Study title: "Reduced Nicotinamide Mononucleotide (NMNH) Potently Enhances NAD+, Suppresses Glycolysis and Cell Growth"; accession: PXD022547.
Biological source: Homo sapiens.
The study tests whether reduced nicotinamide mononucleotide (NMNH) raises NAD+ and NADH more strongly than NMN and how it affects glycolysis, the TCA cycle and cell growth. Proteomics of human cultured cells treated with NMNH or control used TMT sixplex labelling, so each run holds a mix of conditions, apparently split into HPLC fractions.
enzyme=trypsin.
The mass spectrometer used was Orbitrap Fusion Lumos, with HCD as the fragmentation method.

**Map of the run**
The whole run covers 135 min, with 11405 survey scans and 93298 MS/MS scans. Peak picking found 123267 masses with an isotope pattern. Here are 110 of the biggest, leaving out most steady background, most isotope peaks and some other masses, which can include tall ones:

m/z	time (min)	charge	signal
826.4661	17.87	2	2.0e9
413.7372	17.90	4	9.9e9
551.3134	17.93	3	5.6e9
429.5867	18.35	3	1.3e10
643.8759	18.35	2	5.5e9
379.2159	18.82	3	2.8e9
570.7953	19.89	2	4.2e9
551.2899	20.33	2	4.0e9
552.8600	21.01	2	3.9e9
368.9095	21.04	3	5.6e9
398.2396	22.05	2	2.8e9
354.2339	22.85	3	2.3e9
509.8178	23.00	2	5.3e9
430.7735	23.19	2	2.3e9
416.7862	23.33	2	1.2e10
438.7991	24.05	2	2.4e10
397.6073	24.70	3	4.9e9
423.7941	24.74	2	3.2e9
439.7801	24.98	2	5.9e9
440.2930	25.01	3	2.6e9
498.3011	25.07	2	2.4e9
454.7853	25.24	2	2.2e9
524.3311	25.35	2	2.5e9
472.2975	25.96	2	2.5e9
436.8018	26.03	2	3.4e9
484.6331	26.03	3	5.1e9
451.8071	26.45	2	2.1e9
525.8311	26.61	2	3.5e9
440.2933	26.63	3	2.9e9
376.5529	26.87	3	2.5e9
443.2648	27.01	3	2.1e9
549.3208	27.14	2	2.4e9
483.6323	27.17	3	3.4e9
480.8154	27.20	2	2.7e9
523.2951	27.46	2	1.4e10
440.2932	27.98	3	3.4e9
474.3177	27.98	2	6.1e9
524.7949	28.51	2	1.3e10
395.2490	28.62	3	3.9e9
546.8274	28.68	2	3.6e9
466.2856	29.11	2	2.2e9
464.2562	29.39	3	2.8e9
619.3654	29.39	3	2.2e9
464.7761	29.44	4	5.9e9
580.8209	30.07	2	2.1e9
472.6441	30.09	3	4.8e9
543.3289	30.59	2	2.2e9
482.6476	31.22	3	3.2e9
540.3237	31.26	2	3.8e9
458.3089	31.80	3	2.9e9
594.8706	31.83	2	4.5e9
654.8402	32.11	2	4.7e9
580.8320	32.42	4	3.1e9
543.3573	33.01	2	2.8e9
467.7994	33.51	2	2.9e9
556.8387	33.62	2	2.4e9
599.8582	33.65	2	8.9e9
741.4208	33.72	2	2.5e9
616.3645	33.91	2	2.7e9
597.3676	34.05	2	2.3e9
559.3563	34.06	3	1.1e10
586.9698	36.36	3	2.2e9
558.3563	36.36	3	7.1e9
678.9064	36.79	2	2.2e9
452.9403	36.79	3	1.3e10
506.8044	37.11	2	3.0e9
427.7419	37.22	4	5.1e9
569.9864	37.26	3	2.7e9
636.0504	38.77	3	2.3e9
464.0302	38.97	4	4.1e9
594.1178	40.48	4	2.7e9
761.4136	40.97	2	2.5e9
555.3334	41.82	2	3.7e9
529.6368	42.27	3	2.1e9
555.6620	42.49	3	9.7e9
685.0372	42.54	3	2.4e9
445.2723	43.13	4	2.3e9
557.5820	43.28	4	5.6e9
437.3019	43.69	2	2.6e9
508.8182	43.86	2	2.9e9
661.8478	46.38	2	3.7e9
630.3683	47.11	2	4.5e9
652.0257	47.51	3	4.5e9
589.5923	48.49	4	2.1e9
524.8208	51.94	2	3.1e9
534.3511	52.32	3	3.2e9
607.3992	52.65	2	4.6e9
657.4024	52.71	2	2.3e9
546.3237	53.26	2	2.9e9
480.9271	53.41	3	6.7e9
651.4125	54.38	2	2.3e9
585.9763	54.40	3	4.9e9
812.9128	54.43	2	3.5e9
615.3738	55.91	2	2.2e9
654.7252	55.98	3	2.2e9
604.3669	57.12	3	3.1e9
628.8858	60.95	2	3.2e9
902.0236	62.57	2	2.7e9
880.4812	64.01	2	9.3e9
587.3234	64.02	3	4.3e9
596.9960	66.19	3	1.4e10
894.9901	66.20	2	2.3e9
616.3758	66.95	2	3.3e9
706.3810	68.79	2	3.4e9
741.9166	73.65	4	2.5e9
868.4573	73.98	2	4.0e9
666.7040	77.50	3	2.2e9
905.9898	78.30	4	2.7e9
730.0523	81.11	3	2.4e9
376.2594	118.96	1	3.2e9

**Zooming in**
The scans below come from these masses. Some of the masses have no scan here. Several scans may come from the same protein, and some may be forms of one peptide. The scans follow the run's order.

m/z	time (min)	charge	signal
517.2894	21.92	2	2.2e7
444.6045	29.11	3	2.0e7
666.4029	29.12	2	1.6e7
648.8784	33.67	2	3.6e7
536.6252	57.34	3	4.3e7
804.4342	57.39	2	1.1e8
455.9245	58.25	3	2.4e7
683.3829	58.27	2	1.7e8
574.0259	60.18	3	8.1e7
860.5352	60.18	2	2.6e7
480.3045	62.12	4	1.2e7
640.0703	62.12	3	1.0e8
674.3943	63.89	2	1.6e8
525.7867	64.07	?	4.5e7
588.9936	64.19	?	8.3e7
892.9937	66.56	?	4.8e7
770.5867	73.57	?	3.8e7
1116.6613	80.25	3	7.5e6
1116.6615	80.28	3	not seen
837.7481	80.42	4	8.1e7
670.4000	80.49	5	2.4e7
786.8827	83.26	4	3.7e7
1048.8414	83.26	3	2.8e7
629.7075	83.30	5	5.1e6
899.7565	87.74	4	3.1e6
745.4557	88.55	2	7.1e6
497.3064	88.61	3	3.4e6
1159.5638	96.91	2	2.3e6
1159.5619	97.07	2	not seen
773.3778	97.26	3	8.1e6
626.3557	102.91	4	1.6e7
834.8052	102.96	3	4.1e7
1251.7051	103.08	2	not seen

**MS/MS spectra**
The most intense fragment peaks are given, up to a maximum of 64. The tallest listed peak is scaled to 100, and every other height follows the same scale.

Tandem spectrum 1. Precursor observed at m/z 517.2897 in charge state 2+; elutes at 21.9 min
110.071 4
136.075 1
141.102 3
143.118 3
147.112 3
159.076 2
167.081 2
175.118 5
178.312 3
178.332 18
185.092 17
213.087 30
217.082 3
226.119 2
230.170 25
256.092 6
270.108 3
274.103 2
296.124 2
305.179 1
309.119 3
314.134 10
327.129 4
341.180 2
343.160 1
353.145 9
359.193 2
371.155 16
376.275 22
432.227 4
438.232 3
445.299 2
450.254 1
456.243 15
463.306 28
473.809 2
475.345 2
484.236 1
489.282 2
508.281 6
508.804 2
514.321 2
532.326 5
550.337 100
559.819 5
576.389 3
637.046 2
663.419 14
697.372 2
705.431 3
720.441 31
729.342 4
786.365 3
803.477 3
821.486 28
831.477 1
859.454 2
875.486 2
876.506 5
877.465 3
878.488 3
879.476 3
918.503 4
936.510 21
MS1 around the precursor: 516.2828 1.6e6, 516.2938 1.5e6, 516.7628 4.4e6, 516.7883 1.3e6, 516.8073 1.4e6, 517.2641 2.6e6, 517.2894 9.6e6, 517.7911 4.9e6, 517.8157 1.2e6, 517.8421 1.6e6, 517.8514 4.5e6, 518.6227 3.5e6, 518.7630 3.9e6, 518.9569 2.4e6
Assigned peaks:
- 376.28: y1
- 463.31: y2
- 576.39: y3
- 185.09: b2
- 343.16: b4
- 445.30: y2-18
- 831.48: y6-18
- 167.08: b2-18
- 508.28: precursor-18(2+)
- 230.17: cleaved tag
Top candidate: [Acetyl]-AASADLSK[TMT6plex]
Confidence: secure
Source protein: Kelch repeat and BTB domain-containing protein 8 (KBTBD8, Q8NFY9)

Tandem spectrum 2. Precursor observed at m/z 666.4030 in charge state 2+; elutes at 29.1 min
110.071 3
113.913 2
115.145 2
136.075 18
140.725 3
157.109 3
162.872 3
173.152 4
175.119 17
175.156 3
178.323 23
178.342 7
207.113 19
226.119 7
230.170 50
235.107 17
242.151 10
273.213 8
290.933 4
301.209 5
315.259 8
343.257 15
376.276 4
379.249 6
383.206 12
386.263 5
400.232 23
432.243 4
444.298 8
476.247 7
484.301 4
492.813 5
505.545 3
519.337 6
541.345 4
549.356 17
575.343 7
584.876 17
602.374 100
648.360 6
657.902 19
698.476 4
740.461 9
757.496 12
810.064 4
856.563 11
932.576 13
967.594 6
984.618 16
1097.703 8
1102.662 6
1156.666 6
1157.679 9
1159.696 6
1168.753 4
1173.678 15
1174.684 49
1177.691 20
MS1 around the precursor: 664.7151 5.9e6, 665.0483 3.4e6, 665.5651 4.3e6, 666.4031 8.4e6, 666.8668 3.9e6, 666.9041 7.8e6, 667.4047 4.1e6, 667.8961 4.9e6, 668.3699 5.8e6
Assigned peaks:
- 175.12: y1
- 400.23: y3
- 757.50: y4
- 379.25: y4(2+)
- 856.56: y5
- 984.62: y6
- 492.81: y6(2+)
- 1097.70: y7
- 549.36: y7(2+)
- 1168.75: y8
- 584.88: y8(2+)
- 235.11: b2
- 476.25: b4
- 932.58: b6
- 1157.68: b8
- 157.11: y1-18
- 383.21: y3-17
- 740.46: y4-17
- 967.59: y6-17
- 484.30: y6-17(2+)
- 207.11: a2
- 657.90: precursor-17(2+)
- 698.48: int(LQVK[TMT6plex])
- 136.08: imm. Y
- 230.17: cleaved tag
Top candidate: YALQVK[TMT6plex]PQR
Confidence: secure
Source protein: Elongation factor-like GTPase 1 (EFL1, Q7Z2Z2)

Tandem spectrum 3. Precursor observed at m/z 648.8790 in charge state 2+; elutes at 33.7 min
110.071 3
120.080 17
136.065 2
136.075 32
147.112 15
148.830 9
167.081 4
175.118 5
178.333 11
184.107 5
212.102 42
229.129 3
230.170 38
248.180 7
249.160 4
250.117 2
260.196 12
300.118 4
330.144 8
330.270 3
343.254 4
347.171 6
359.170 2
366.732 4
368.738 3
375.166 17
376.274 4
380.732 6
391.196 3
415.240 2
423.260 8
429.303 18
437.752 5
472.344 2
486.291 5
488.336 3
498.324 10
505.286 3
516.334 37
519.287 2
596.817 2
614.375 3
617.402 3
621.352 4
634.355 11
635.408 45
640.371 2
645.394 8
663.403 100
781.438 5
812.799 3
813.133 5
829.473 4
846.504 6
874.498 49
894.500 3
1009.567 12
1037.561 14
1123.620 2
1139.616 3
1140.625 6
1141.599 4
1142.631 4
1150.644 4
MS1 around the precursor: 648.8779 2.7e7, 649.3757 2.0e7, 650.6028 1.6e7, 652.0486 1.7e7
Assigned peaks: no ion series assigned
Top candidate: no reliable match

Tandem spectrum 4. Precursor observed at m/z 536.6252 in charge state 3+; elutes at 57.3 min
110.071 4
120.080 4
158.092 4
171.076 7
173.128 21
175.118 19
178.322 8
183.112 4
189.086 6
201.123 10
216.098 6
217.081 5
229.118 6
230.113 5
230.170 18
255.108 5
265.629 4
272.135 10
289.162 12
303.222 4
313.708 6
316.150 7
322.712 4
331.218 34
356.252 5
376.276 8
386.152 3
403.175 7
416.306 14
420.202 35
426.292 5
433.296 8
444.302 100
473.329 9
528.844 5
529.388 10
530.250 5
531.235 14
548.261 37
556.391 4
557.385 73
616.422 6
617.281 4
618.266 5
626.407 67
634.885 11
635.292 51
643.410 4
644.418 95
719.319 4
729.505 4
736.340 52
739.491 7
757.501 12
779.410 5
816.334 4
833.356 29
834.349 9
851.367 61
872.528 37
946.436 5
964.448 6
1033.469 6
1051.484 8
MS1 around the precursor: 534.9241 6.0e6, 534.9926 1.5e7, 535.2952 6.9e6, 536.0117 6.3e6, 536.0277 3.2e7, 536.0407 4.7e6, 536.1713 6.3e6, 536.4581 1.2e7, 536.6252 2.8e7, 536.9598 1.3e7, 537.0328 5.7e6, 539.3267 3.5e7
Assigned peaks:
- 175.12: y1
- 289.16: y2
- 420.20: y3
- 548.26: y4
- 635.29: y5
- 736.34: y6
- 851.37: y7
- 964.45: y8
- 1051.48: y9
- 331.22: b1
- 444.30: b2
- 557.39: b3
- 644.42: b4
- 757.50: b5
- 872.53: b6
- 158.09: y1-17
- 272.14: y2-17
- 403.18: y3-17
- 530.25: y4-18
- 531.24: y4-17
- 617.28: y5-18
- 618.27: y5-17
- 719.32: y6-17
- 833.36: y7-18
- 946.44: y8-18
- 1033.47: y9-18
- 426.29: b2-18
- 626.41: b4-18
- 739.49: b5-18
- 303.22: a1
- 416.31: a2
- 529.39: a3
- 616.42: a4
- 729.51: a5
- 171.08: int(TS-18)
- 173.13: int(IS-28)
- 183.11: int(IS-18)
- 189.09: int(TS)
- 201.12: int(IS)
- 216.10: int(SQ)
- 217.08: int(DT)
- 229.12: int(LD)
- 316.15: int(SLD)
- 230.17: cleaved tag
Top candidate: [TMT6plex]-TIISLDTSQMNR
Confidence: secure
Source protein: Alkyldihydroxyacetonephosphate synthase, peroxisomal (AGPS, O00116)

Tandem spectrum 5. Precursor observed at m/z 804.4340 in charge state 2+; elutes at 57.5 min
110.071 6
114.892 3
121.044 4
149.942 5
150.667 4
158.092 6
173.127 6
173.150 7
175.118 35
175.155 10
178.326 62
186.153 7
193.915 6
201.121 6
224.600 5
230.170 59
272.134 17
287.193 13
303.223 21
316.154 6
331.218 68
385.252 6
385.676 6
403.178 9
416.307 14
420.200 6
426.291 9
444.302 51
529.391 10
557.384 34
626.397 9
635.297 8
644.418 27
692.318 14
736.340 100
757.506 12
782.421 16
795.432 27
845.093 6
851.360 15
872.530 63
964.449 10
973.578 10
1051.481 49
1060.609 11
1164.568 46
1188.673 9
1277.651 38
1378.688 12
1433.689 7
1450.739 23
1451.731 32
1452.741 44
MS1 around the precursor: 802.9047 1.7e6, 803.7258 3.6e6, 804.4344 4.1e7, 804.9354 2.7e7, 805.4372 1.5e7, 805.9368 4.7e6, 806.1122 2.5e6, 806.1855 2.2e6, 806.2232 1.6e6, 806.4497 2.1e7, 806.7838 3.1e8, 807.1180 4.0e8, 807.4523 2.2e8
The same neutral mass as scan 4, in a different charge state and at about the same time. Shared peaks include that scan's b6, y1, y3, y5, y6, y7, y8 and y9.
Assigned peaks:
- 175.12: y1
- 420.20: y3
- 635.30: y5
- 736.34: y6
- 851.36: y7
- 964.45: y8
- 1051.48: y9
- 1164.57: y10
- 1277.65: y11
- 331.22: b1
- 444.30: b2
- 557.38: b3
- 644.42: b4
- 757.51: b5
- 872.53: b6
- 973.58: b7
- 1060.61: b8
- 1188.67: b9
- 158.09: y1-17
- 272.13: y2-17
- 403.18: y3-17
- 426.29: b2-18
- 303.22: a1
- 416.31: a2
- 529.39: a3
- 795.43: precursor-18(2+)
- 173.13: int(IS-28)
- 201.12: int(IS)
- 230.17: cleaved tag
Top candidate: [TMT6plex]-TIISLDTSQMNR
Confidence: secure
Source protein: Alkyldihydroxyacetonephosphate synthase, peroxisomal (AGPS, O00116)

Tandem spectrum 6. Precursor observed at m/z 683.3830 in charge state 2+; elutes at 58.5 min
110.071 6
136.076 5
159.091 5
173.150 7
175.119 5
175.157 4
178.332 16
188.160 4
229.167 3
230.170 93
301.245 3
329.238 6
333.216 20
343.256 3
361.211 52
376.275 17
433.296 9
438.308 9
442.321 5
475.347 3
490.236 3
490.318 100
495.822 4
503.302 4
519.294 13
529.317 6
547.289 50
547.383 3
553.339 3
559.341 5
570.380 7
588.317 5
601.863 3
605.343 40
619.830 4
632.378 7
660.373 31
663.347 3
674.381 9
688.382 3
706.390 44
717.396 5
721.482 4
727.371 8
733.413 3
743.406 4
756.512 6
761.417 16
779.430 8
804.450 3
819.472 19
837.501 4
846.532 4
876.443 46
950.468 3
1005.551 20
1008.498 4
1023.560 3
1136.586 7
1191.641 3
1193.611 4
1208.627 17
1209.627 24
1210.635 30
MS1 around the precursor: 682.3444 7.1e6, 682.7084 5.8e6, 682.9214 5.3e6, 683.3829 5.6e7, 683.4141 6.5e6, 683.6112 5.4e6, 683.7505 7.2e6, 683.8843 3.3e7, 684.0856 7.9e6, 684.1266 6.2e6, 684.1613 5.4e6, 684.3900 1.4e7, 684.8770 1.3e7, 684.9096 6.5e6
Assigned peaks:
- 376.28: y1
- 433.30: y2
- 490.32: y3
- 605.34: y4
- 706.39: y5
- 819.47: y6
- 1005.55: y7
- 361.21: b1
- 547.29: b2
- 660.37: b3
- 761.42: b4
- 876.44: b5
- 588.32: y4-17
- 688.38: y5-18
- 743.41: b4-18
- 333.22: a1
- 519.29: a2
- 632.38: a3
- 674.38: precursor-18(2+)
- 159.09: imm. W
- 230.17: cleaved tag
Top candidate: [TMT6plex]-MWITN[Deamidated]GGK[TMT6plex]
Confidence: secure
Source protein: Medium-chain specific acyl-CoA dehydrogenase, mitochondrial (ACADM, P11310)

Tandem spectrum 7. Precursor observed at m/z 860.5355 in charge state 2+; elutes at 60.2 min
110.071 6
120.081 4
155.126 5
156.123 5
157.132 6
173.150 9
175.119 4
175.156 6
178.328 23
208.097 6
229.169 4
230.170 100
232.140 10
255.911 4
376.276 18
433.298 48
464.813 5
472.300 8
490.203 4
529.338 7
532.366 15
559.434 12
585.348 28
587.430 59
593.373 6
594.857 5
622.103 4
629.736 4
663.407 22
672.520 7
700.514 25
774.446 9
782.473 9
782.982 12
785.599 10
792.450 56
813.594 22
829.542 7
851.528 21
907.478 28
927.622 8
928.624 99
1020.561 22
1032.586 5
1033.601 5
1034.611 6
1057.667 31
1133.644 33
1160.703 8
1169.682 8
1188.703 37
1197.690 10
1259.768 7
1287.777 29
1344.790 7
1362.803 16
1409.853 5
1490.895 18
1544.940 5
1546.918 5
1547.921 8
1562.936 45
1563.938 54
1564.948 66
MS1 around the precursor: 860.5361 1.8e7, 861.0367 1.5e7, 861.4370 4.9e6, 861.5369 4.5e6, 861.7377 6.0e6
Assigned peaks:
- 376.28: y1
- 433.30: y2
- 532.37: y3
- 663.41: y4
- 792.45: y5
- 907.48: y6
- 1020.56: y7
- 1133.64: y8
- 587.43: b1
- 700.51: b2
- 813.59: b3
- 928.62: b4
- 464.81: b4(2+)
- 1057.67: b5
- 529.34: b5(2+)
- 1188.70: b6
- 594.86: b6(2+)
- 1287.78: b7
- 1344.79: b8
- 774.45: y5-18
- 559.43: a1
- 672.52: a2
- 785.60: a3
- 851.53: precursor-18(2+)
- 230.17: cleaved tag
Top candidate: [TMT6plex]-K[TMT6plex]LIDEMVGK[TMT6plex]
Confidence: secure
Source protein: Protein XRP2 (RP2, O75695)

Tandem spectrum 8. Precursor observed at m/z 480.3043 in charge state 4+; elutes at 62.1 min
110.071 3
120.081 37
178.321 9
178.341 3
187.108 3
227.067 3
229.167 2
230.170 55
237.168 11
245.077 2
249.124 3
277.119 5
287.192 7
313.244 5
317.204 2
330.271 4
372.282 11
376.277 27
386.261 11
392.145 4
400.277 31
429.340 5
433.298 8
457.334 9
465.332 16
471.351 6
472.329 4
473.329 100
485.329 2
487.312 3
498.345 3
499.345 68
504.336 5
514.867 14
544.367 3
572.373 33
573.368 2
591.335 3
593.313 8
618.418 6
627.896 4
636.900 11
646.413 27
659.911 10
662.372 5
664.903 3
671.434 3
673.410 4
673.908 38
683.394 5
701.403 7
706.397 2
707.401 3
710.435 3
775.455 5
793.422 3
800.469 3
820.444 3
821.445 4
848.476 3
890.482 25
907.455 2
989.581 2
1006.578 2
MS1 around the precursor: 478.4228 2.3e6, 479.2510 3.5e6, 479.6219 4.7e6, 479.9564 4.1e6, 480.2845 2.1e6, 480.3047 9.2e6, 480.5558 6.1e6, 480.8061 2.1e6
Assigned peaks:
- 376.28: y1
- 473.33: y2
- 237.17: y2(2+)
- 465.33: y4(2+)
- 514.87: y5(2+)
- 572.37: y6(2+)
- 636.90: y7(2+)
- 710.44: y8(2+)
- 287.19: b1
- 400.28: b2
- 499.35: b3
- 646.41: b4
- 775.46: b5
- 890.48: b6
- 673.91: b8(2+)
- 627.90: y7-18(2+)
- 664.90: b8-18(2+)
- 372.28: a2
- 471.35: a3
- 618.42: a4
- 227.07: int(ED-18)
- 245.08: int(ED)
- 249.12: int(FE-28)
- 277.12: int(FE)
- 392.15: int(FED)
- 429.34: int(VK[TMT6plex]-28)
- 457.33: int(VK[TMT6plex])
- 671.43: int(DVK[TMT6plex]V)
- 701.40: int(EDVK[TMT6plex])
- 120.08: imm. F
- 230.17: cleaved tag
Top candidate: [TMT6plex]-GIVFEDVK[TMT6plex]VPK[TMT6plex]
Confidence: secure
Source protein: Medium-chain specific acyl-CoA dehydrogenase, mitochondrial (ACADM, P11310)

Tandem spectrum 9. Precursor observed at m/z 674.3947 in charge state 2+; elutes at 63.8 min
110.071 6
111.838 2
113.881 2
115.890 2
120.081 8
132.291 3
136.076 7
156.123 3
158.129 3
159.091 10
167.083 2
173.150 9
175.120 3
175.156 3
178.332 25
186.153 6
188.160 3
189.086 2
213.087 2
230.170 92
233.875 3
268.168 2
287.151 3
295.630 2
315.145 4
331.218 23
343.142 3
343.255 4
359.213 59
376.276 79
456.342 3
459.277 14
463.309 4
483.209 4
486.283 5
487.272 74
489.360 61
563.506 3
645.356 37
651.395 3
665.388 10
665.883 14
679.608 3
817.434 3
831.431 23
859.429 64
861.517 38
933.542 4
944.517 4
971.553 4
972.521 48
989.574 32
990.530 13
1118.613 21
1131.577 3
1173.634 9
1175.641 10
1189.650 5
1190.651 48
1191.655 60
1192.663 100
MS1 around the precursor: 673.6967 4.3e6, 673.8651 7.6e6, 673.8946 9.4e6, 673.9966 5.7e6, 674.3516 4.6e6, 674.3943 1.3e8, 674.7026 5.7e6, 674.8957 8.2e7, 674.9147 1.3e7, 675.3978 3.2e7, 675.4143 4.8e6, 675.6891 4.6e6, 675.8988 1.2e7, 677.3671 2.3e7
Assigned peaks: no ion series assigned
Top candidate: none found

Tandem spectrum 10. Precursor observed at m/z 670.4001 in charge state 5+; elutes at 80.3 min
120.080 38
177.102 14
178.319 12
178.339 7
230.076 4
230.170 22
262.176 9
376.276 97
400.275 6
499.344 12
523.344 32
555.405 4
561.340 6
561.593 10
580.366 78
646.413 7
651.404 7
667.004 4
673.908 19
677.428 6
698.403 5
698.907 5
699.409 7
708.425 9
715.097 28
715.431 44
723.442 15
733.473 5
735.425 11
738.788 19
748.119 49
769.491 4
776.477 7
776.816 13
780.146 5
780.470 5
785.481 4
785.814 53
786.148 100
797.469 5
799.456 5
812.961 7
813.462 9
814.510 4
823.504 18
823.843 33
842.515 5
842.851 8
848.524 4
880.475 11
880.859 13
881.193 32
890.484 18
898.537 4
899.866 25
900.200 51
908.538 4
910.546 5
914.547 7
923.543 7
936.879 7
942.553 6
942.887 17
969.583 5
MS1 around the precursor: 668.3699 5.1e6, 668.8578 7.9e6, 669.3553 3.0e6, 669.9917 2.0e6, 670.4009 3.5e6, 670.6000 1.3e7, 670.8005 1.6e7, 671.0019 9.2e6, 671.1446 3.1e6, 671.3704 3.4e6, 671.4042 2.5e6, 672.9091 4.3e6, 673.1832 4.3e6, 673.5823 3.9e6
Compared with scan 8, this peptide measures about 1429.78 Da heavier. The peaks in common include that scan's b2, b3, b4, b6, b8(2+) and y1.
Assigned peaks:
- 376.28: y1
- 523.34: y2
- 262.18: y2(2+)
- 580.37: y3
- 651.40: y4
- 708.43: y5
- 880.48: y7
- 400.28: b2
- 499.34: b3
- 646.41: b4
- 890.48: b6
- 673.91: b8(2+)
- 723.44: b9(2+)
- 715.10: b13(3+)
- 748.12: b14(3+)
- 785.81: b15(3+)
- 823.50: b16(3+)
- 842.52: b17(3+)
- 880.86: b18(3+)
- 899.87: b19(3+)
- 923.54: b20(3+)
- 942.55: b21(3+)
- 230.08: int(GDG)
- 698.40: int(PK[TMT6plex]EN)
- 797.47: int(PK[TMT6plex]ENV)
- 120.08: imm. F
- 230.17: cleaved tag
- 715.43: b13(3+) 13C
- 786.15: b15(3+) 13C
- 823.84: b16(3+) 13C
- 842.85: b17(3+) 13C
- 881.19: b18(3+) 13C
- 900.20: b19(3+) 13C
- 942.89: b21(3+) 13C
Top candidate: [TMT6plex]-GIVFEDVK[TMT6plex]VPK[TMT6plex]ENVLIGDGAGFK[TMT6plex]
Confidence: secure
Source protein: Medium-chain specific acyl-CoA dehydrogenase, mitochondrial (ACADM, P11310)

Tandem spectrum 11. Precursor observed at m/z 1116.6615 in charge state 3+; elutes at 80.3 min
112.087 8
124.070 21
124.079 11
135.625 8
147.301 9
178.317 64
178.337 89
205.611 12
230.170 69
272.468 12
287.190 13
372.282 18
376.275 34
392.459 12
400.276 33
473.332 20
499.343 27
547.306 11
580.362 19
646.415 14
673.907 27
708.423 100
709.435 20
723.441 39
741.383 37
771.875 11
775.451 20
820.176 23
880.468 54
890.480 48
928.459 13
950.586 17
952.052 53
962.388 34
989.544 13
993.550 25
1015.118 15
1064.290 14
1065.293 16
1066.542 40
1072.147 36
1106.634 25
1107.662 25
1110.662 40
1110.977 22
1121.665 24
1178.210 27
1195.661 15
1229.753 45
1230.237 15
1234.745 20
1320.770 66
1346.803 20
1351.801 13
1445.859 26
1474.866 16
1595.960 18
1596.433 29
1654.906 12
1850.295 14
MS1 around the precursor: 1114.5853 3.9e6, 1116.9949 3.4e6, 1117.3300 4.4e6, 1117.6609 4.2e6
The same neutral mass as scan 10, in a different charge state and at about the same time. Recurring here: scan 10's b4, b6, b8(2+), b9(2+), y1, y3, y5 and y7.
Assigned peaks:
- 376.28: y1
- 580.36: y3
- 708.42: y5
- 880.47: y7
- 993.55: y8
- 1106.63: y9
- 952.05: y14(2+)
- 1229.75: y17(2+)
- 1351.80: y19(2+)
- 1474.87: y21(2+)
- 287.19: b1
- 400.28: b2
- 499.34: b3
- 646.42: b4
- 775.45: b5
- 890.48: b6
- 989.54: b7
- 1346.80: b8
- 673.91: b8(2+)
- 1445.86: b9
- 723.44: b9(2+)
- 950.59: b11(2+)
- 1015.12: b12(2+)
- 1072.15: b13(2+)
- 1121.67: b14(2+)
- 1178.21: b15(2+)
- 1234.75: b16(2+)
- 1320.77: b18(2+)
- 372.28: a2
- 1110.66: precursor-18(3+)
- 1110.98: precursor-17(3+)
- 230.17: cleaved tag
Top candidate: [TMT6plex]-GIVFEDVK[TMT6plex]VPK[TMT6plex]ENVLIGDGAGFK[TMT6plex]
Confidence: secure
Source protein: Medium-chain specific acyl-CoA dehydrogenase, mitochondrial (ACADM, P11310)

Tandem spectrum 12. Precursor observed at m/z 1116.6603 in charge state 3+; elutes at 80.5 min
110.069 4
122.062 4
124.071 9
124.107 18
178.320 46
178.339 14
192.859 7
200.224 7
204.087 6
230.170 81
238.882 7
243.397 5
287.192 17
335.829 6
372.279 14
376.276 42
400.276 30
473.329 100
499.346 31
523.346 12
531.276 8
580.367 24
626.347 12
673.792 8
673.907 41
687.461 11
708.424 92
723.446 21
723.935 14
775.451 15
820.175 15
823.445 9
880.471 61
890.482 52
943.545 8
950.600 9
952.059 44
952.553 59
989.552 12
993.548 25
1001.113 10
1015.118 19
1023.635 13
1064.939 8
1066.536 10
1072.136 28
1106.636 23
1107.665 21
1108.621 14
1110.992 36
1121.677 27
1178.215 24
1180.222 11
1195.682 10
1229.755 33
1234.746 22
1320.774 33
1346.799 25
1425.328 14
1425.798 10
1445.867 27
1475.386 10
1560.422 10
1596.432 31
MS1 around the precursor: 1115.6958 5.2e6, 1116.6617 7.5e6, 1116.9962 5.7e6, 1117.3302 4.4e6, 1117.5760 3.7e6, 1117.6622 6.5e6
Same precursor as scan 11 and at about the same time. Recurring here: scan 11's y1, y3, y5, y7, y8, y9, y14(2+) and y17(2+).
Assigned peaks:
- 376.28: y1
- 523.35: y2
- 580.37: y3
- 708.42: y5
- 823.45: y6
- 880.47: y7
- 993.55: y8
- 1106.64: y9
- 952.06: y14(2+)
- 1180.22: y16(2+)
- 1229.76: y17(2+)
- 1425.33: y20(2+)
- 287.19: b1
- 400.28: b2
- 499.35: b3
- 775.45: b5
- 890.48: b6
- 989.55: b7
- 1346.80: b8
- 673.91: b8(2+)
- 1445.87: b9
- 723.45: b9(2+)
- 950.60: b11(2+)
- 1015.12: b12(2+)
- 1072.14: b13(2+)
- 1121.68: b14(2+)
- 1178.22: b15(2+)
- 1234.75: b16(2+)
- 1320.77: b18(2+)
- 943.55: y14-17(2+)
- 372.28: a2
- 1110.99: precursor-17(3+)
- 230.17: cleaved tag
- 952.55: y14(2+) 13C
Top candidate: [TMT6plex]-GIVFEDVK[TMT6plex]VPK[TMT6plex]ENVLIGDGAGFK[TMT6plex]
Confidence: secure
Source protein: Medium-chain specific acyl-CoA dehydrogenase, mitochondrial (ACADM, P11310)

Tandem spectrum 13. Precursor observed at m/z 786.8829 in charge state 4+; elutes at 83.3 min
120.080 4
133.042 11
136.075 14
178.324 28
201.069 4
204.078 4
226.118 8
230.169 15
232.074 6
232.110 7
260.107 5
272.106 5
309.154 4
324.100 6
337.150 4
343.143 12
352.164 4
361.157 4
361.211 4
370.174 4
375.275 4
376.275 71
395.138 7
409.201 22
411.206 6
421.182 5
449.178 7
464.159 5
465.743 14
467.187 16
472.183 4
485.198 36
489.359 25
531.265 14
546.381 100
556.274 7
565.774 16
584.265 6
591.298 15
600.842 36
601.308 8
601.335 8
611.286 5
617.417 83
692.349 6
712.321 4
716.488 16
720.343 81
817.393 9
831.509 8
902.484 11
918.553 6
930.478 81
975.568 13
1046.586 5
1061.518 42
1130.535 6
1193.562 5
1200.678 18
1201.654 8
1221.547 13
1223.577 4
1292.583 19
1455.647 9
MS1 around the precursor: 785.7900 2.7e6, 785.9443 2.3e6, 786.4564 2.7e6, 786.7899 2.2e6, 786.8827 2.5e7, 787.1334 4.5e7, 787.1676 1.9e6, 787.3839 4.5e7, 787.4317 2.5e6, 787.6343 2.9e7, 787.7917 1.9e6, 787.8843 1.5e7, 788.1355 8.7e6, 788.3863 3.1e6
Assigned peaks:
- 376.28: y1
- 489.36: y2
- 546.38: y3
- 617.42: y4
- 716.49: y5
- 831.51: y6
- 918.55: y7
- 975.57: y8
- 1200.68: y11
- 600.84: y11(2+)
- 361.21: b1
- 591.30: b3
- 720.34: b4
- 817.39: b5
- 930.48: b6
- 1061.52: b7
- 1221.55: b8
- 1292.58: b9
- 1455.65: b10
- 692.35: a4
- 902.48: a6
- 1193.56: a8
- 204.08: int(C[Carbamidomethyl]A-28)
- 226.12: int(PGA)
- 232.07: int(C[Carbamidomethyl]A)
- 232.11: int(C[Carbamidomethyl]V-28)
- 260.11: int(C[Carbamidomethyl]V)
- 324.10: int(YC[Carbamidomethyl])
- 370.17: int(PGAGS)
- 395.14: int(C[Carbamidomethyl]AY)
- 485.20: int(PGAGSD)
- 133.04: imm. C(cam)
- 136.08: imm. Y
- 230.17: cleaved tag
Top candidate: [TMT6plex]-MTEEPLMC[Carbamidomethyl]AYC[Carbamidomethyl]VTEPGAGSDVAGIK[TMT6plex]
Confidence: secure
Source protein: Medium-chain specific acyl-CoA dehydrogenase, mitochondrial (ACADM, P11310)

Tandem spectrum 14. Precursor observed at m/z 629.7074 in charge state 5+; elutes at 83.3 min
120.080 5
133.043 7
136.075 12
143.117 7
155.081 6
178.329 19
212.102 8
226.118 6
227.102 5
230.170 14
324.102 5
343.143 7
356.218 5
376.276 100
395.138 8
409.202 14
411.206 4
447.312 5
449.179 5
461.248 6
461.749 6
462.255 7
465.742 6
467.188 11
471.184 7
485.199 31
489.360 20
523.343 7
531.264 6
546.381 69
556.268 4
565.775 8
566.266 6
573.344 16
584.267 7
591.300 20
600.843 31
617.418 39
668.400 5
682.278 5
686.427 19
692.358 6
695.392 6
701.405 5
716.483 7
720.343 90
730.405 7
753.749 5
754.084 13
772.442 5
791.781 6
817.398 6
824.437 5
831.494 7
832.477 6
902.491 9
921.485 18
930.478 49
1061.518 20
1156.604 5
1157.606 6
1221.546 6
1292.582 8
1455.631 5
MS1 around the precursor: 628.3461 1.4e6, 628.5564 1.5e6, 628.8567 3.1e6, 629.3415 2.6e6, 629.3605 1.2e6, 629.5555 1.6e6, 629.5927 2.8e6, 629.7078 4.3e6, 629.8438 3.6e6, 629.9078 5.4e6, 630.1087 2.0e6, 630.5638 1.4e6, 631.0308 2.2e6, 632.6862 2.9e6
The same neutral mass as scan 13, at another charge and at about the same time. Shared peaks include that scan's b8, b9, y1, y2, y3, y4, y5 and y11(2+).
Assigned peaks:
- 376.28: y1
- 489.36: y2
- 546.38: y3
- 617.42: y4
- 716.48: y5
- 600.84: y11(2+)
- 462.26: b2
- 591.30: b3
- 720.34: b4
- 817.40: b5
- 930.48: b6
- 1061.52: b7
- 1221.55: b8
- 1292.58: b9
- 155.08: int(PG)
- 226.12: int(PGA)
- 227.10: int(EP)
- 324.10: int(YC[Carbamidomethyl])
- 395.14: int(C[Carbamidomethyl]AY)
- 485.20: int(PGAGSD)
- 133.04: imm. C(cam)
- 136.08: imm. Y
- 230.17: cleaved tag
Top candidate: [TMT6plex]-MTEEPLMC[Carbamidomethyl]AYC[Carbamidomethyl]VTEPGAGSDVAGIK[TMT6plex]
Confidence: secure
Source protein: Medium-chain specific acyl-CoA dehydrogenase, mitochondrial (ACADM, P11310)

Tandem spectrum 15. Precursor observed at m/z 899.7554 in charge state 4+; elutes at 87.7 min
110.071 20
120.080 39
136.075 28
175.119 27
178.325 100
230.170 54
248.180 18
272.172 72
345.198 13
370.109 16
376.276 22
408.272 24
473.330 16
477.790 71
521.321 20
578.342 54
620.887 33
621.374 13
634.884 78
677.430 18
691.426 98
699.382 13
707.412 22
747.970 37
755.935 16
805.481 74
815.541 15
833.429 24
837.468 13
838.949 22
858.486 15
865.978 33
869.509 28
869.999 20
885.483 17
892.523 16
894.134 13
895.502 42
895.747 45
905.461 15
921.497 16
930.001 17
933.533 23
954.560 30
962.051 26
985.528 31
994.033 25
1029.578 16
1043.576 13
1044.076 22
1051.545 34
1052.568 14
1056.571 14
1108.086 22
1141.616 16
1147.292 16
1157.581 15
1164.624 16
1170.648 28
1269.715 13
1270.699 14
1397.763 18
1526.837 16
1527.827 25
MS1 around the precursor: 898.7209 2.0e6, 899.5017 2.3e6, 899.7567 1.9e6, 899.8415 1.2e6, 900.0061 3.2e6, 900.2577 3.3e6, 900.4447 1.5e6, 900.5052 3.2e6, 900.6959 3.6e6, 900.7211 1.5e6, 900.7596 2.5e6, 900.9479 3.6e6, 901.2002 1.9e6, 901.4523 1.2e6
Assigned peaks:
- 175.12: y1
- 954.56: y6
- 477.79: y6(2+)
- 1170.65: y8
- 1269.72: y9
- 1397.76: y10
- 699.38: y10(2+)
- 755.94: y11(2+)
- 837.47: y12(2+)
- 865.98: y13(2+)
- 930.00: y14(2+)
- 994.03: y15(2+)
- 1051.55: y16(2+)
- 1108.09: y17(2+)
- 1164.62: y18(2+)
- 345.20: b1
- 815.54: b3
- 408.27: b3(2+)
- 521.32: b5(2+)
- 578.34: b6(2+)
- 634.88: b7(2+)
- 691.43: b8(2+)
- 747.97: b9(2+)
- 805.48: b10(2+)
- 869.51: b11(2+)
- 933.53: b12(2+)
- 962.05: b13(2+)
- 1043.58: b14(2+)
- 1052.57: y7-17
- 921.50: y14-17(2+)
- 985.53: y15-17(2+)
- 895.50: precursor-17(4+)
- 120.08: imm. F
- 136.08: imm. Y
- 230.17: cleaved tag
- 895.75: precursor-17(4+) 13C
- 1044.08: b14(2+) 13C
Top candidate: [TMT6plex]-DLK[TMT6plex]PENLLIDQQGYIQVTDFGFAK[TMT6plex]R
Confidence: favoured
Alternatives: [TMT6plex]-DLK[TMT6plex]PENLLIDQQGYLQVTDFGFAK[TMT6plex]R (outside chance)
Source protein: cAMP-dependent protein kinase catalytic subunit alpha (PRKACA, P17612) (or a close relative)

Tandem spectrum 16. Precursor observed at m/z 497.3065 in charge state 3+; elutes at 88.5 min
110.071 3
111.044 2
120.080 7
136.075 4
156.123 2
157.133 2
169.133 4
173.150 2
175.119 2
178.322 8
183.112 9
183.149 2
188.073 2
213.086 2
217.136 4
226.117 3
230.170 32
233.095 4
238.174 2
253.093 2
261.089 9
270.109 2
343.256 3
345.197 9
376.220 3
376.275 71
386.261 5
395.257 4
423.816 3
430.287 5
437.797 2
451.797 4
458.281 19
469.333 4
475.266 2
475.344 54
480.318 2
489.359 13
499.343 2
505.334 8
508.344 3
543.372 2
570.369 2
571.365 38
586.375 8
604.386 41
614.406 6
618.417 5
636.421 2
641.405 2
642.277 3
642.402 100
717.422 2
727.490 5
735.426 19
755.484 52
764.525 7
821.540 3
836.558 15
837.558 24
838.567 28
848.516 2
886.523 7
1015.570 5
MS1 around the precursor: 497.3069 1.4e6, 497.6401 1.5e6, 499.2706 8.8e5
Assigned peaks:
- 376.28: y1
- 475.34: y2
- 238.17: y2(2+)
- 604.39: y3
- 735.43: y4
- 848.52: y5
- 345.20: b1
- 458.28: b2
- 571.37: b3
- 642.40: b4
- 755.48: b5
- 886.52: b6
- 1015.57: b7
- 586.38: y3-18
- 717.42: y4-18
- 430.29: a2
- 543.37: a3
- 614.41: a4
- 727.49: a5
- 233.10: int(ME-28)
- 261.09: int(ME)
- 230.17: cleaved tag
Top candidate: [TMT6plex]-DILALMEVK[TMT6plex]
Confidence: secure
Source protein: THAP domain-containing protein 11 (THAP11, Q96EK4)

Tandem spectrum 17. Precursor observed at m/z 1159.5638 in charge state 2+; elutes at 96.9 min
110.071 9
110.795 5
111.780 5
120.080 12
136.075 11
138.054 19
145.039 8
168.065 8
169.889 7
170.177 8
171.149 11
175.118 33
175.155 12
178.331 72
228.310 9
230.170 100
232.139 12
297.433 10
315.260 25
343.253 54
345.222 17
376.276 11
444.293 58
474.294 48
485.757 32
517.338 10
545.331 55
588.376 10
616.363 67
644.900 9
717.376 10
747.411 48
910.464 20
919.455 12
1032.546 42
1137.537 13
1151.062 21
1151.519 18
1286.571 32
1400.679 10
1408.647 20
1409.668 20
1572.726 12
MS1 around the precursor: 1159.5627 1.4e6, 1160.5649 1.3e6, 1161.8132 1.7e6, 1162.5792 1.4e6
Assigned peaks:
- 175.12: y1
- 232.14: y2
- 345.22: y3
- 444.29: y4
- 717.38: y7
- 919.46: y9
- 1032.55: y10
- 1408.65: y13
- 343.25: b1
- 474.29: b2
- 545.33: b3
- 616.36: b4
- 747.41: b5
- 910.46: b6
- 1286.57: b9
- 315.26: a1
- 517.34: a3
- 1151.06: precursor-17(2+)
- 136.08: imm. Y
- 230.17: cleaved tag
Top candidate: [TMT6plex]-LMAAMYTC[Carbamidomethyl]DIMATGDVLGR
Confidence: secure
Source protein: Elongation factor-like GTPase 1 (EFL1, Q7Z2Z2)

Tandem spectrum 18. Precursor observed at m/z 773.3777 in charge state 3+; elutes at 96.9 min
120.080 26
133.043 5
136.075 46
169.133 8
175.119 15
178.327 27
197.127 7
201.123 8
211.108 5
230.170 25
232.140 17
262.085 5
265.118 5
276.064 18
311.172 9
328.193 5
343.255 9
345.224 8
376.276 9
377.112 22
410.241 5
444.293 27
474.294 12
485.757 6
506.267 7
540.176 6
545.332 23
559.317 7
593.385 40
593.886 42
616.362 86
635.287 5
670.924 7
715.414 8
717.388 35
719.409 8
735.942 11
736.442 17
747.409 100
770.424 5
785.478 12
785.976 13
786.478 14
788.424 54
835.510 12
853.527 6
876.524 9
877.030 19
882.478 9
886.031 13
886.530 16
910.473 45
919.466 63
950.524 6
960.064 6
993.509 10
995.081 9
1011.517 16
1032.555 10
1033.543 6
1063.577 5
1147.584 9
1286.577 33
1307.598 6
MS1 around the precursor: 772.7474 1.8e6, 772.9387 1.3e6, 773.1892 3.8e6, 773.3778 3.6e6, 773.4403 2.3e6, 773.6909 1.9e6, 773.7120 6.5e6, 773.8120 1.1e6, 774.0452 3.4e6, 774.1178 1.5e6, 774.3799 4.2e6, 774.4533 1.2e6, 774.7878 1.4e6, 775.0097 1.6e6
Same neutral mass as scan 17, at another charge and at about the same time. Shared peaks include scan 17's b9, y1, y2, y3, y4, y7, y9 and y10.
Assigned peaks:
- 175.12: y1
- 232.14: y2
- 345.22: y3
- 444.29: y4
- 559.32: y5
- 717.39: y7
- 788.42: y8
- 919.47: y9
- 1032.56: y10
- 1147.58: y11
- 1307.60: y12
- 343.26: b1
- 474.29: b2
- 545.33: b3
- 747.41: b5
- 910.47: b6
- 1011.52: b7
- 1286.58: b9
- 328.19: y3-17
- 993.51: b7-18
- 719.41: a5
- 882.48: a6
- 262.09: int(TC[Carbamidomethyl])
- 265.12: int(YT)
- 276.06: int(C[Carbamidomethyl]D)
- 377.11: int(TC[Carbamidomethyl]D)
- 540.18: int(YTC[Carbamidomethyl]D)
- 133.04: imm. C(cam)
- 136.08: imm. Y
- 230.17: cleaved tag
Top candidate: [TMT6plex]-LMAAMYTC[Carbamidomethyl]DIMATGDVLGR
Confidence: secure
Source protein: Elongation factor-like GTPase 1 (EFL1, Q7Z2Z2)

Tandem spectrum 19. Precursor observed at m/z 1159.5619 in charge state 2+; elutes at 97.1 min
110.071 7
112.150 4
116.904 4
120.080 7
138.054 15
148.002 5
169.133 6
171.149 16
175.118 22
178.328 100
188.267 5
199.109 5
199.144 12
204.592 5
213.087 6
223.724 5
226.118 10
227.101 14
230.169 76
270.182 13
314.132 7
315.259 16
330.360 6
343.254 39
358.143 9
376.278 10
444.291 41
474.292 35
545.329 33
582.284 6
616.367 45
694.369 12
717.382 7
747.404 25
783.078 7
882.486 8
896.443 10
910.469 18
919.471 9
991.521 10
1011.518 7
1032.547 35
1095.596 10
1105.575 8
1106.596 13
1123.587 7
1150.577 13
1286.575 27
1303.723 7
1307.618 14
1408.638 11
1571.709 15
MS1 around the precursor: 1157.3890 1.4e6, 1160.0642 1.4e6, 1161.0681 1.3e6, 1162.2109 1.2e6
Same neutral mass as scan 18, at another charge and at about the same time. The peaks in common include scan 18's b7, b9, y1, y4, y7, y9, y10 and y12.
Assigned peaks:
- 175.12: y1
- 444.29: y4
- 717.38: y7
- 919.47: y9
- 1032.55: y10
- 1307.62: y12
- 1408.64: y13
- 1571.71: y14
- 343.25: b1
- 474.29: b2
- 545.33: b3
- 616.37: b4
- 747.40: b5
- 910.47: b6
- 1011.52: b7
- 1286.58: b9
- 315.26: a1
- 270.18: int(VLG)
- 230.17: cleaved tag
Top candidate: [TMT6plex]-LMAAMYTC[Carbamidomethyl]DIMATGDVLGR
Confidence: secure
Source protein: Elongation factor-like GTPase 1 (EFL1, Q7Z2Z2)

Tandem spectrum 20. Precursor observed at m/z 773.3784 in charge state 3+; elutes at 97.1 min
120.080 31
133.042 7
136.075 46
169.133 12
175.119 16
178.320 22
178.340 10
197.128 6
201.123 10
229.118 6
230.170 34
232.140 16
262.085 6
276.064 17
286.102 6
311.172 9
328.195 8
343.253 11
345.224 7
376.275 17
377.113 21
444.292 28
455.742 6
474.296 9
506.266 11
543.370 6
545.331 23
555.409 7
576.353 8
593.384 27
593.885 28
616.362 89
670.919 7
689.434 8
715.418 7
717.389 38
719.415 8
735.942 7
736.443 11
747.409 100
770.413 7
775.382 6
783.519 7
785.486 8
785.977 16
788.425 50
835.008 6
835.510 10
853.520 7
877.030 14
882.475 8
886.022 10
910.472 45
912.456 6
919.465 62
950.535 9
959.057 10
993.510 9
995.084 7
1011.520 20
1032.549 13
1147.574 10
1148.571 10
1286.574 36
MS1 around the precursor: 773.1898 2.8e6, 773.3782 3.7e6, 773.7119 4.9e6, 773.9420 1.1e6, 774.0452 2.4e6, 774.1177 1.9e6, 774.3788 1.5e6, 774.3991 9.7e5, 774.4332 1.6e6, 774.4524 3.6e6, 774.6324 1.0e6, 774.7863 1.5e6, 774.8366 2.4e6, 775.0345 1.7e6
The same neutral mass as scan 17, at another charge and at about the same time. The peaks in common include that scan's b9, y1, y2, y3, y4, y7, y9 and y10.
Assigned peaks:
- 175.12: y1
- 232.14: y2
- 345.22: y3
- 444.29: y4
- 717.39: y7
- 788.43: y8
- 919.47: y9
- 1032.55: y10
- 1147.57: y11
- 343.25: b1
- 474.30: b2
- 545.33: b3
- 616.36: b4
- 747.41: b5
- 910.47: b6
- 1011.52: b7
- 1286.57: b9
- 328.20: y3-17
- 770.41: y8-18
- 993.51: b7-18
- 719.42: a5
- 882.48: a6
- 201.12: int(DI-28)
- 229.12: int(DI)
- 262.09: int(TC[Carbamidomethyl])
- 276.06: int(C[Carbamidomethyl]D)
- 377.11: int(TC[Carbamidomethyl]D)
- 133.04: imm. C(cam)
- 136.08: imm. Y
- 230.17: cleaved tag
- 1148.57: y11 13C
Top candidate: [TMT6plex]-LMAAMYTC[Carbamidomethyl]DIMATGDVLGR
Confidence: secure
Source protein: Elongation factor-like GTPase 1 (EFL1, Q7Z2Z2)

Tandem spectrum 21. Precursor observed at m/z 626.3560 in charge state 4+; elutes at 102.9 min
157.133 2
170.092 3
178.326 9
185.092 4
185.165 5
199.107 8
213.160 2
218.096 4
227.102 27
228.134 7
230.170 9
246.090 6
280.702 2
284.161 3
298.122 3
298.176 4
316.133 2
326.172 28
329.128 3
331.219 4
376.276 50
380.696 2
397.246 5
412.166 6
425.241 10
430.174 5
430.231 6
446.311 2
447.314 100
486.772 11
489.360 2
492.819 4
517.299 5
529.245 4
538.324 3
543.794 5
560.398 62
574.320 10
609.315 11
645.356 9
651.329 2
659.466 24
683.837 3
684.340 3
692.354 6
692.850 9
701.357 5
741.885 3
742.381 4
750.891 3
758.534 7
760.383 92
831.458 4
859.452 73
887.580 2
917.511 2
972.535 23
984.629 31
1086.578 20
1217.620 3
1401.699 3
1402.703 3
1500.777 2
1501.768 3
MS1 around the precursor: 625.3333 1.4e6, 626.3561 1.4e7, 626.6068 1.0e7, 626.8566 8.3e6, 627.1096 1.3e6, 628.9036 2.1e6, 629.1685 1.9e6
Assigned peaks:
- 376.28: y1
- 447.31: y2
- 560.40: y3
- 280.70: y3(2+)
- 659.47: y4
- 758.53: y5
- 887.58: y6
- 984.63: y7
- 492.82: y7(2+)
- 331.22: b1
- 517.30: b2
- 574.32: b3
- 645.36: b4
- 760.38: b5
- 859.45: b6
- 972.54: b7
- 1086.58: b8
- 1217.62: b9
- 1401.70: b11-18
- 1500.78: b12-18
- 1501.77: b12-17
- 831.46: a6
- 185.17: int(VI-28)
- 199.11: int(PE-28)
- 213.16: int(VI)
- 218.10: int(NM-28)
- 227.10: int(PE)
- 228.13: int(IN)
- 246.09: int(NM)
- 298.18: int(TVP)
- 326.17: int(VPE)
- 425.24: int(VPEV)
- 430.17: int(WGAD)
- 538.32: int(PEVVL)
- 230.17: cleaved tag
- 1402.70: b11-18 13C
Top candidate: [TMT6plex]-TWGADVINMTTVPEVVLAK[TMT6plex]
Confidence: secure
Source protein: S-methyl-5'-thioadenosine phosphorylase (MTAP, Q13126)

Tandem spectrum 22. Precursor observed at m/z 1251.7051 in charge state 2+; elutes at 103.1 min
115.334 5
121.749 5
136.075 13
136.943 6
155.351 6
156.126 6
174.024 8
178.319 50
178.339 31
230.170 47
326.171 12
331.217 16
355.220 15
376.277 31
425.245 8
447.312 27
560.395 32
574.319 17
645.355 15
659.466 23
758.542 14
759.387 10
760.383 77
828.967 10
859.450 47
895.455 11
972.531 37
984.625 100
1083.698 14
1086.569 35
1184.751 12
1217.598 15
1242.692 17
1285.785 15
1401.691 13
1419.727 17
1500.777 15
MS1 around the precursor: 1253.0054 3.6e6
The same neutral mass as scan 21, at another charge and at about the same time. The peaks in common include that scan's b8, b9, y1, y2, y3, y4, y5 and y7.
Assigned peaks:
- 376.28: y1
- 447.31: y2
- 560.40: y3
- 659.47: y4
- 758.54: y5
- 984.63: y7
- 1083.70: y8
- 1184.75: y9
- 1285.79: y10
- 331.22: b1
- 574.32: b3
- 645.36: b4
- 760.38: b5
- 859.45: b6
- 972.53: b7
- 1086.57: b8
- 1217.60: b9
- 1419.73: b11
- 1401.69: b11-18
- 1500.78: b12-18
- 1242.69: precursor-18(2+)
- 326.17: int(VPE)
- 230.17: cleaved tag
Top candidate: [TMT6plex]-TWGADVINMTTVPEVVLAK[TMT6plex]
Confidence: secure
Source protein: S-methyl-5'-thioadenosine phosphorylase (MTAP, Q13126)

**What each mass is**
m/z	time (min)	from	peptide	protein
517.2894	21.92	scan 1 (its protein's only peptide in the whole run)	[Acetyl]-AASADLSK[TMT6plex]	KBTBD8 (rests on one peptide)
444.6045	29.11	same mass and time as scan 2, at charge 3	YALQVK[TMT6plex]PQR	EFL1
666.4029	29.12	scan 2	YALQVK[TMT6plex]PQR	EFL1
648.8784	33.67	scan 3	not assigned	-
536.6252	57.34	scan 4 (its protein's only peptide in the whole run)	[TMT6plex]-TIISLDTSQMNR	AGPS (rests on one peptide)
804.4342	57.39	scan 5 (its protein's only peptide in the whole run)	[TMT6plex]-TIISLDTSQMNR	AGPS (rests on one peptide)
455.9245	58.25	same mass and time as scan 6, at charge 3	[TMT6plex]-MWITN[Deamidated]GGK[TMT6plex]	ACADM
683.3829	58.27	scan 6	[TMT6plex]-MWITN[Deamidated]GGK[TMT6plex]	ACADM
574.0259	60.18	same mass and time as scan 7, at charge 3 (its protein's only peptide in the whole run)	[TMT6plex]-K[TMT6plex]LIDEMVGK[TMT6plex]	RP2 (rests on one peptide)
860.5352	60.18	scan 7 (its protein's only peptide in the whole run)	[TMT6plex]-K[TMT6plex]LIDEMVGK[TMT6plex]	RP2 (rests on one peptide)
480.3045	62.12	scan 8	[TMT6plex]-GIVFEDVK[TMT6plex]VPK[TMT6plex]	ACADM
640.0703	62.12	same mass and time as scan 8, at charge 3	[TMT6plex]-GIVFEDVK[TMT6plex]VPK[TMT6plex]	ACADM
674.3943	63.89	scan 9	not assigned	-
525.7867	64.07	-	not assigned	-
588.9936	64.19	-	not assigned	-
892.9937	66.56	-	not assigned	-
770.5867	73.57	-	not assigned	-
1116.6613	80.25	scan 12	[TMT6plex]-GIVFEDVK[TMT6plex]VPK[TMT6plex]ENVLIGDGAGFK[TMT6plex]	ACADM
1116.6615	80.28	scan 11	[TMT6plex]-GIVFEDVK[TMT6plex]VPK[TMT6plex]ENVLIGDGAGFK[TMT6plex]	ACADM
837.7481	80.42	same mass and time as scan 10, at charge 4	[TMT6plex]-GIVFEDVK[TMT6plex]VPK[TMT6plex]ENVLIGDGAGFK[TMT6plex]	ACADM
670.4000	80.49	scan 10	[TMT6plex]-GIVFEDVK[TMT6plex]VPK[TMT6plex]ENVLIGDGAGFK[TMT6plex]	ACADM
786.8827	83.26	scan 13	[TMT6plex]-MTEEPLMC[Carbamidomethyl]AYC[Carbamidomethyl]VTEPGAGSDVAGIK[TMT6plex]	ACADM
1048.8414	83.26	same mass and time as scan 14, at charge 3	[TMT6plex]-MTEEPLMC[Carbamidomethyl]AYC[Carbamidomethyl]VTEPGAGSDVAGIK[TMT6plex]	ACADM
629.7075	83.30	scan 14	[TMT6plex]-MTEEPLMC[Carbamidomethyl]AYC[Carbamidomethyl]VTEPGAGSDVAGIK[TMT6plex]	ACADM
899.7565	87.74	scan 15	[TMT6plex]-DLK[TMT6plex]PENLLIDQQGYIQVTDFGFAK[TMT6plex]R (I or L uncertain)	PRKACA (or a close relative)
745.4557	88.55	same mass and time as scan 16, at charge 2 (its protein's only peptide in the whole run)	[TMT6plex]-DILALMEVK[TMT6plex]	THAP11 (rests on one peptide)
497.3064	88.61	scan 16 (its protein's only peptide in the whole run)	[TMT6plex]-DILALMEVK[TMT6plex]	THAP11 (rests on one peptide)
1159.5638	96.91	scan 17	[TMT6plex]-LMAAMYTC[Carbamidomethyl]DIMATGDVLGR	EFL1
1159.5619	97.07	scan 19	[TMT6plex]-LMAAMYTC[Carbamidomethyl]DIMATGDVLGR	EFL1
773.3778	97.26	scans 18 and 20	[TMT6plex]-LMAAMYTC[Carbamidomethyl]DIMATGDVLGR	EFL1
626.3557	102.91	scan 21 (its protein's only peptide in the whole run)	[TMT6plex]-TWGADVINMTTVPEVVLAK[TMT6plex]	MTAP (rests on one peptide)
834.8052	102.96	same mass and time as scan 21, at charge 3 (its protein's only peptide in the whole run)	[TMT6plex]-TWGADVINMTTVPEVVLAK[TMT6plex]	MTAP (rests on one peptide)
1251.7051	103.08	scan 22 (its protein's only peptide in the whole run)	[TMT6plex]-TWGADVINMTTVPEVVLAK[TMT6plex]	MTAP (rests on one peptide)

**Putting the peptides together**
- Scans 2, 17, 18, 19 and 20: 2 peptides of Elongation factor-like GTPase 1 (EFL1, Q7Z2Z2). These scans cover residues 971-998 of its 1120 residues.
- Scans 6, 8, 10, 11, 12, 13 and 14: 4 peptides of Medium-chain specific acyl-CoA dehydrogenase, mitochondrial (ACADM, P11310). These scans cover residues 149-173, 190-197 and 249-271 of its 421 residues.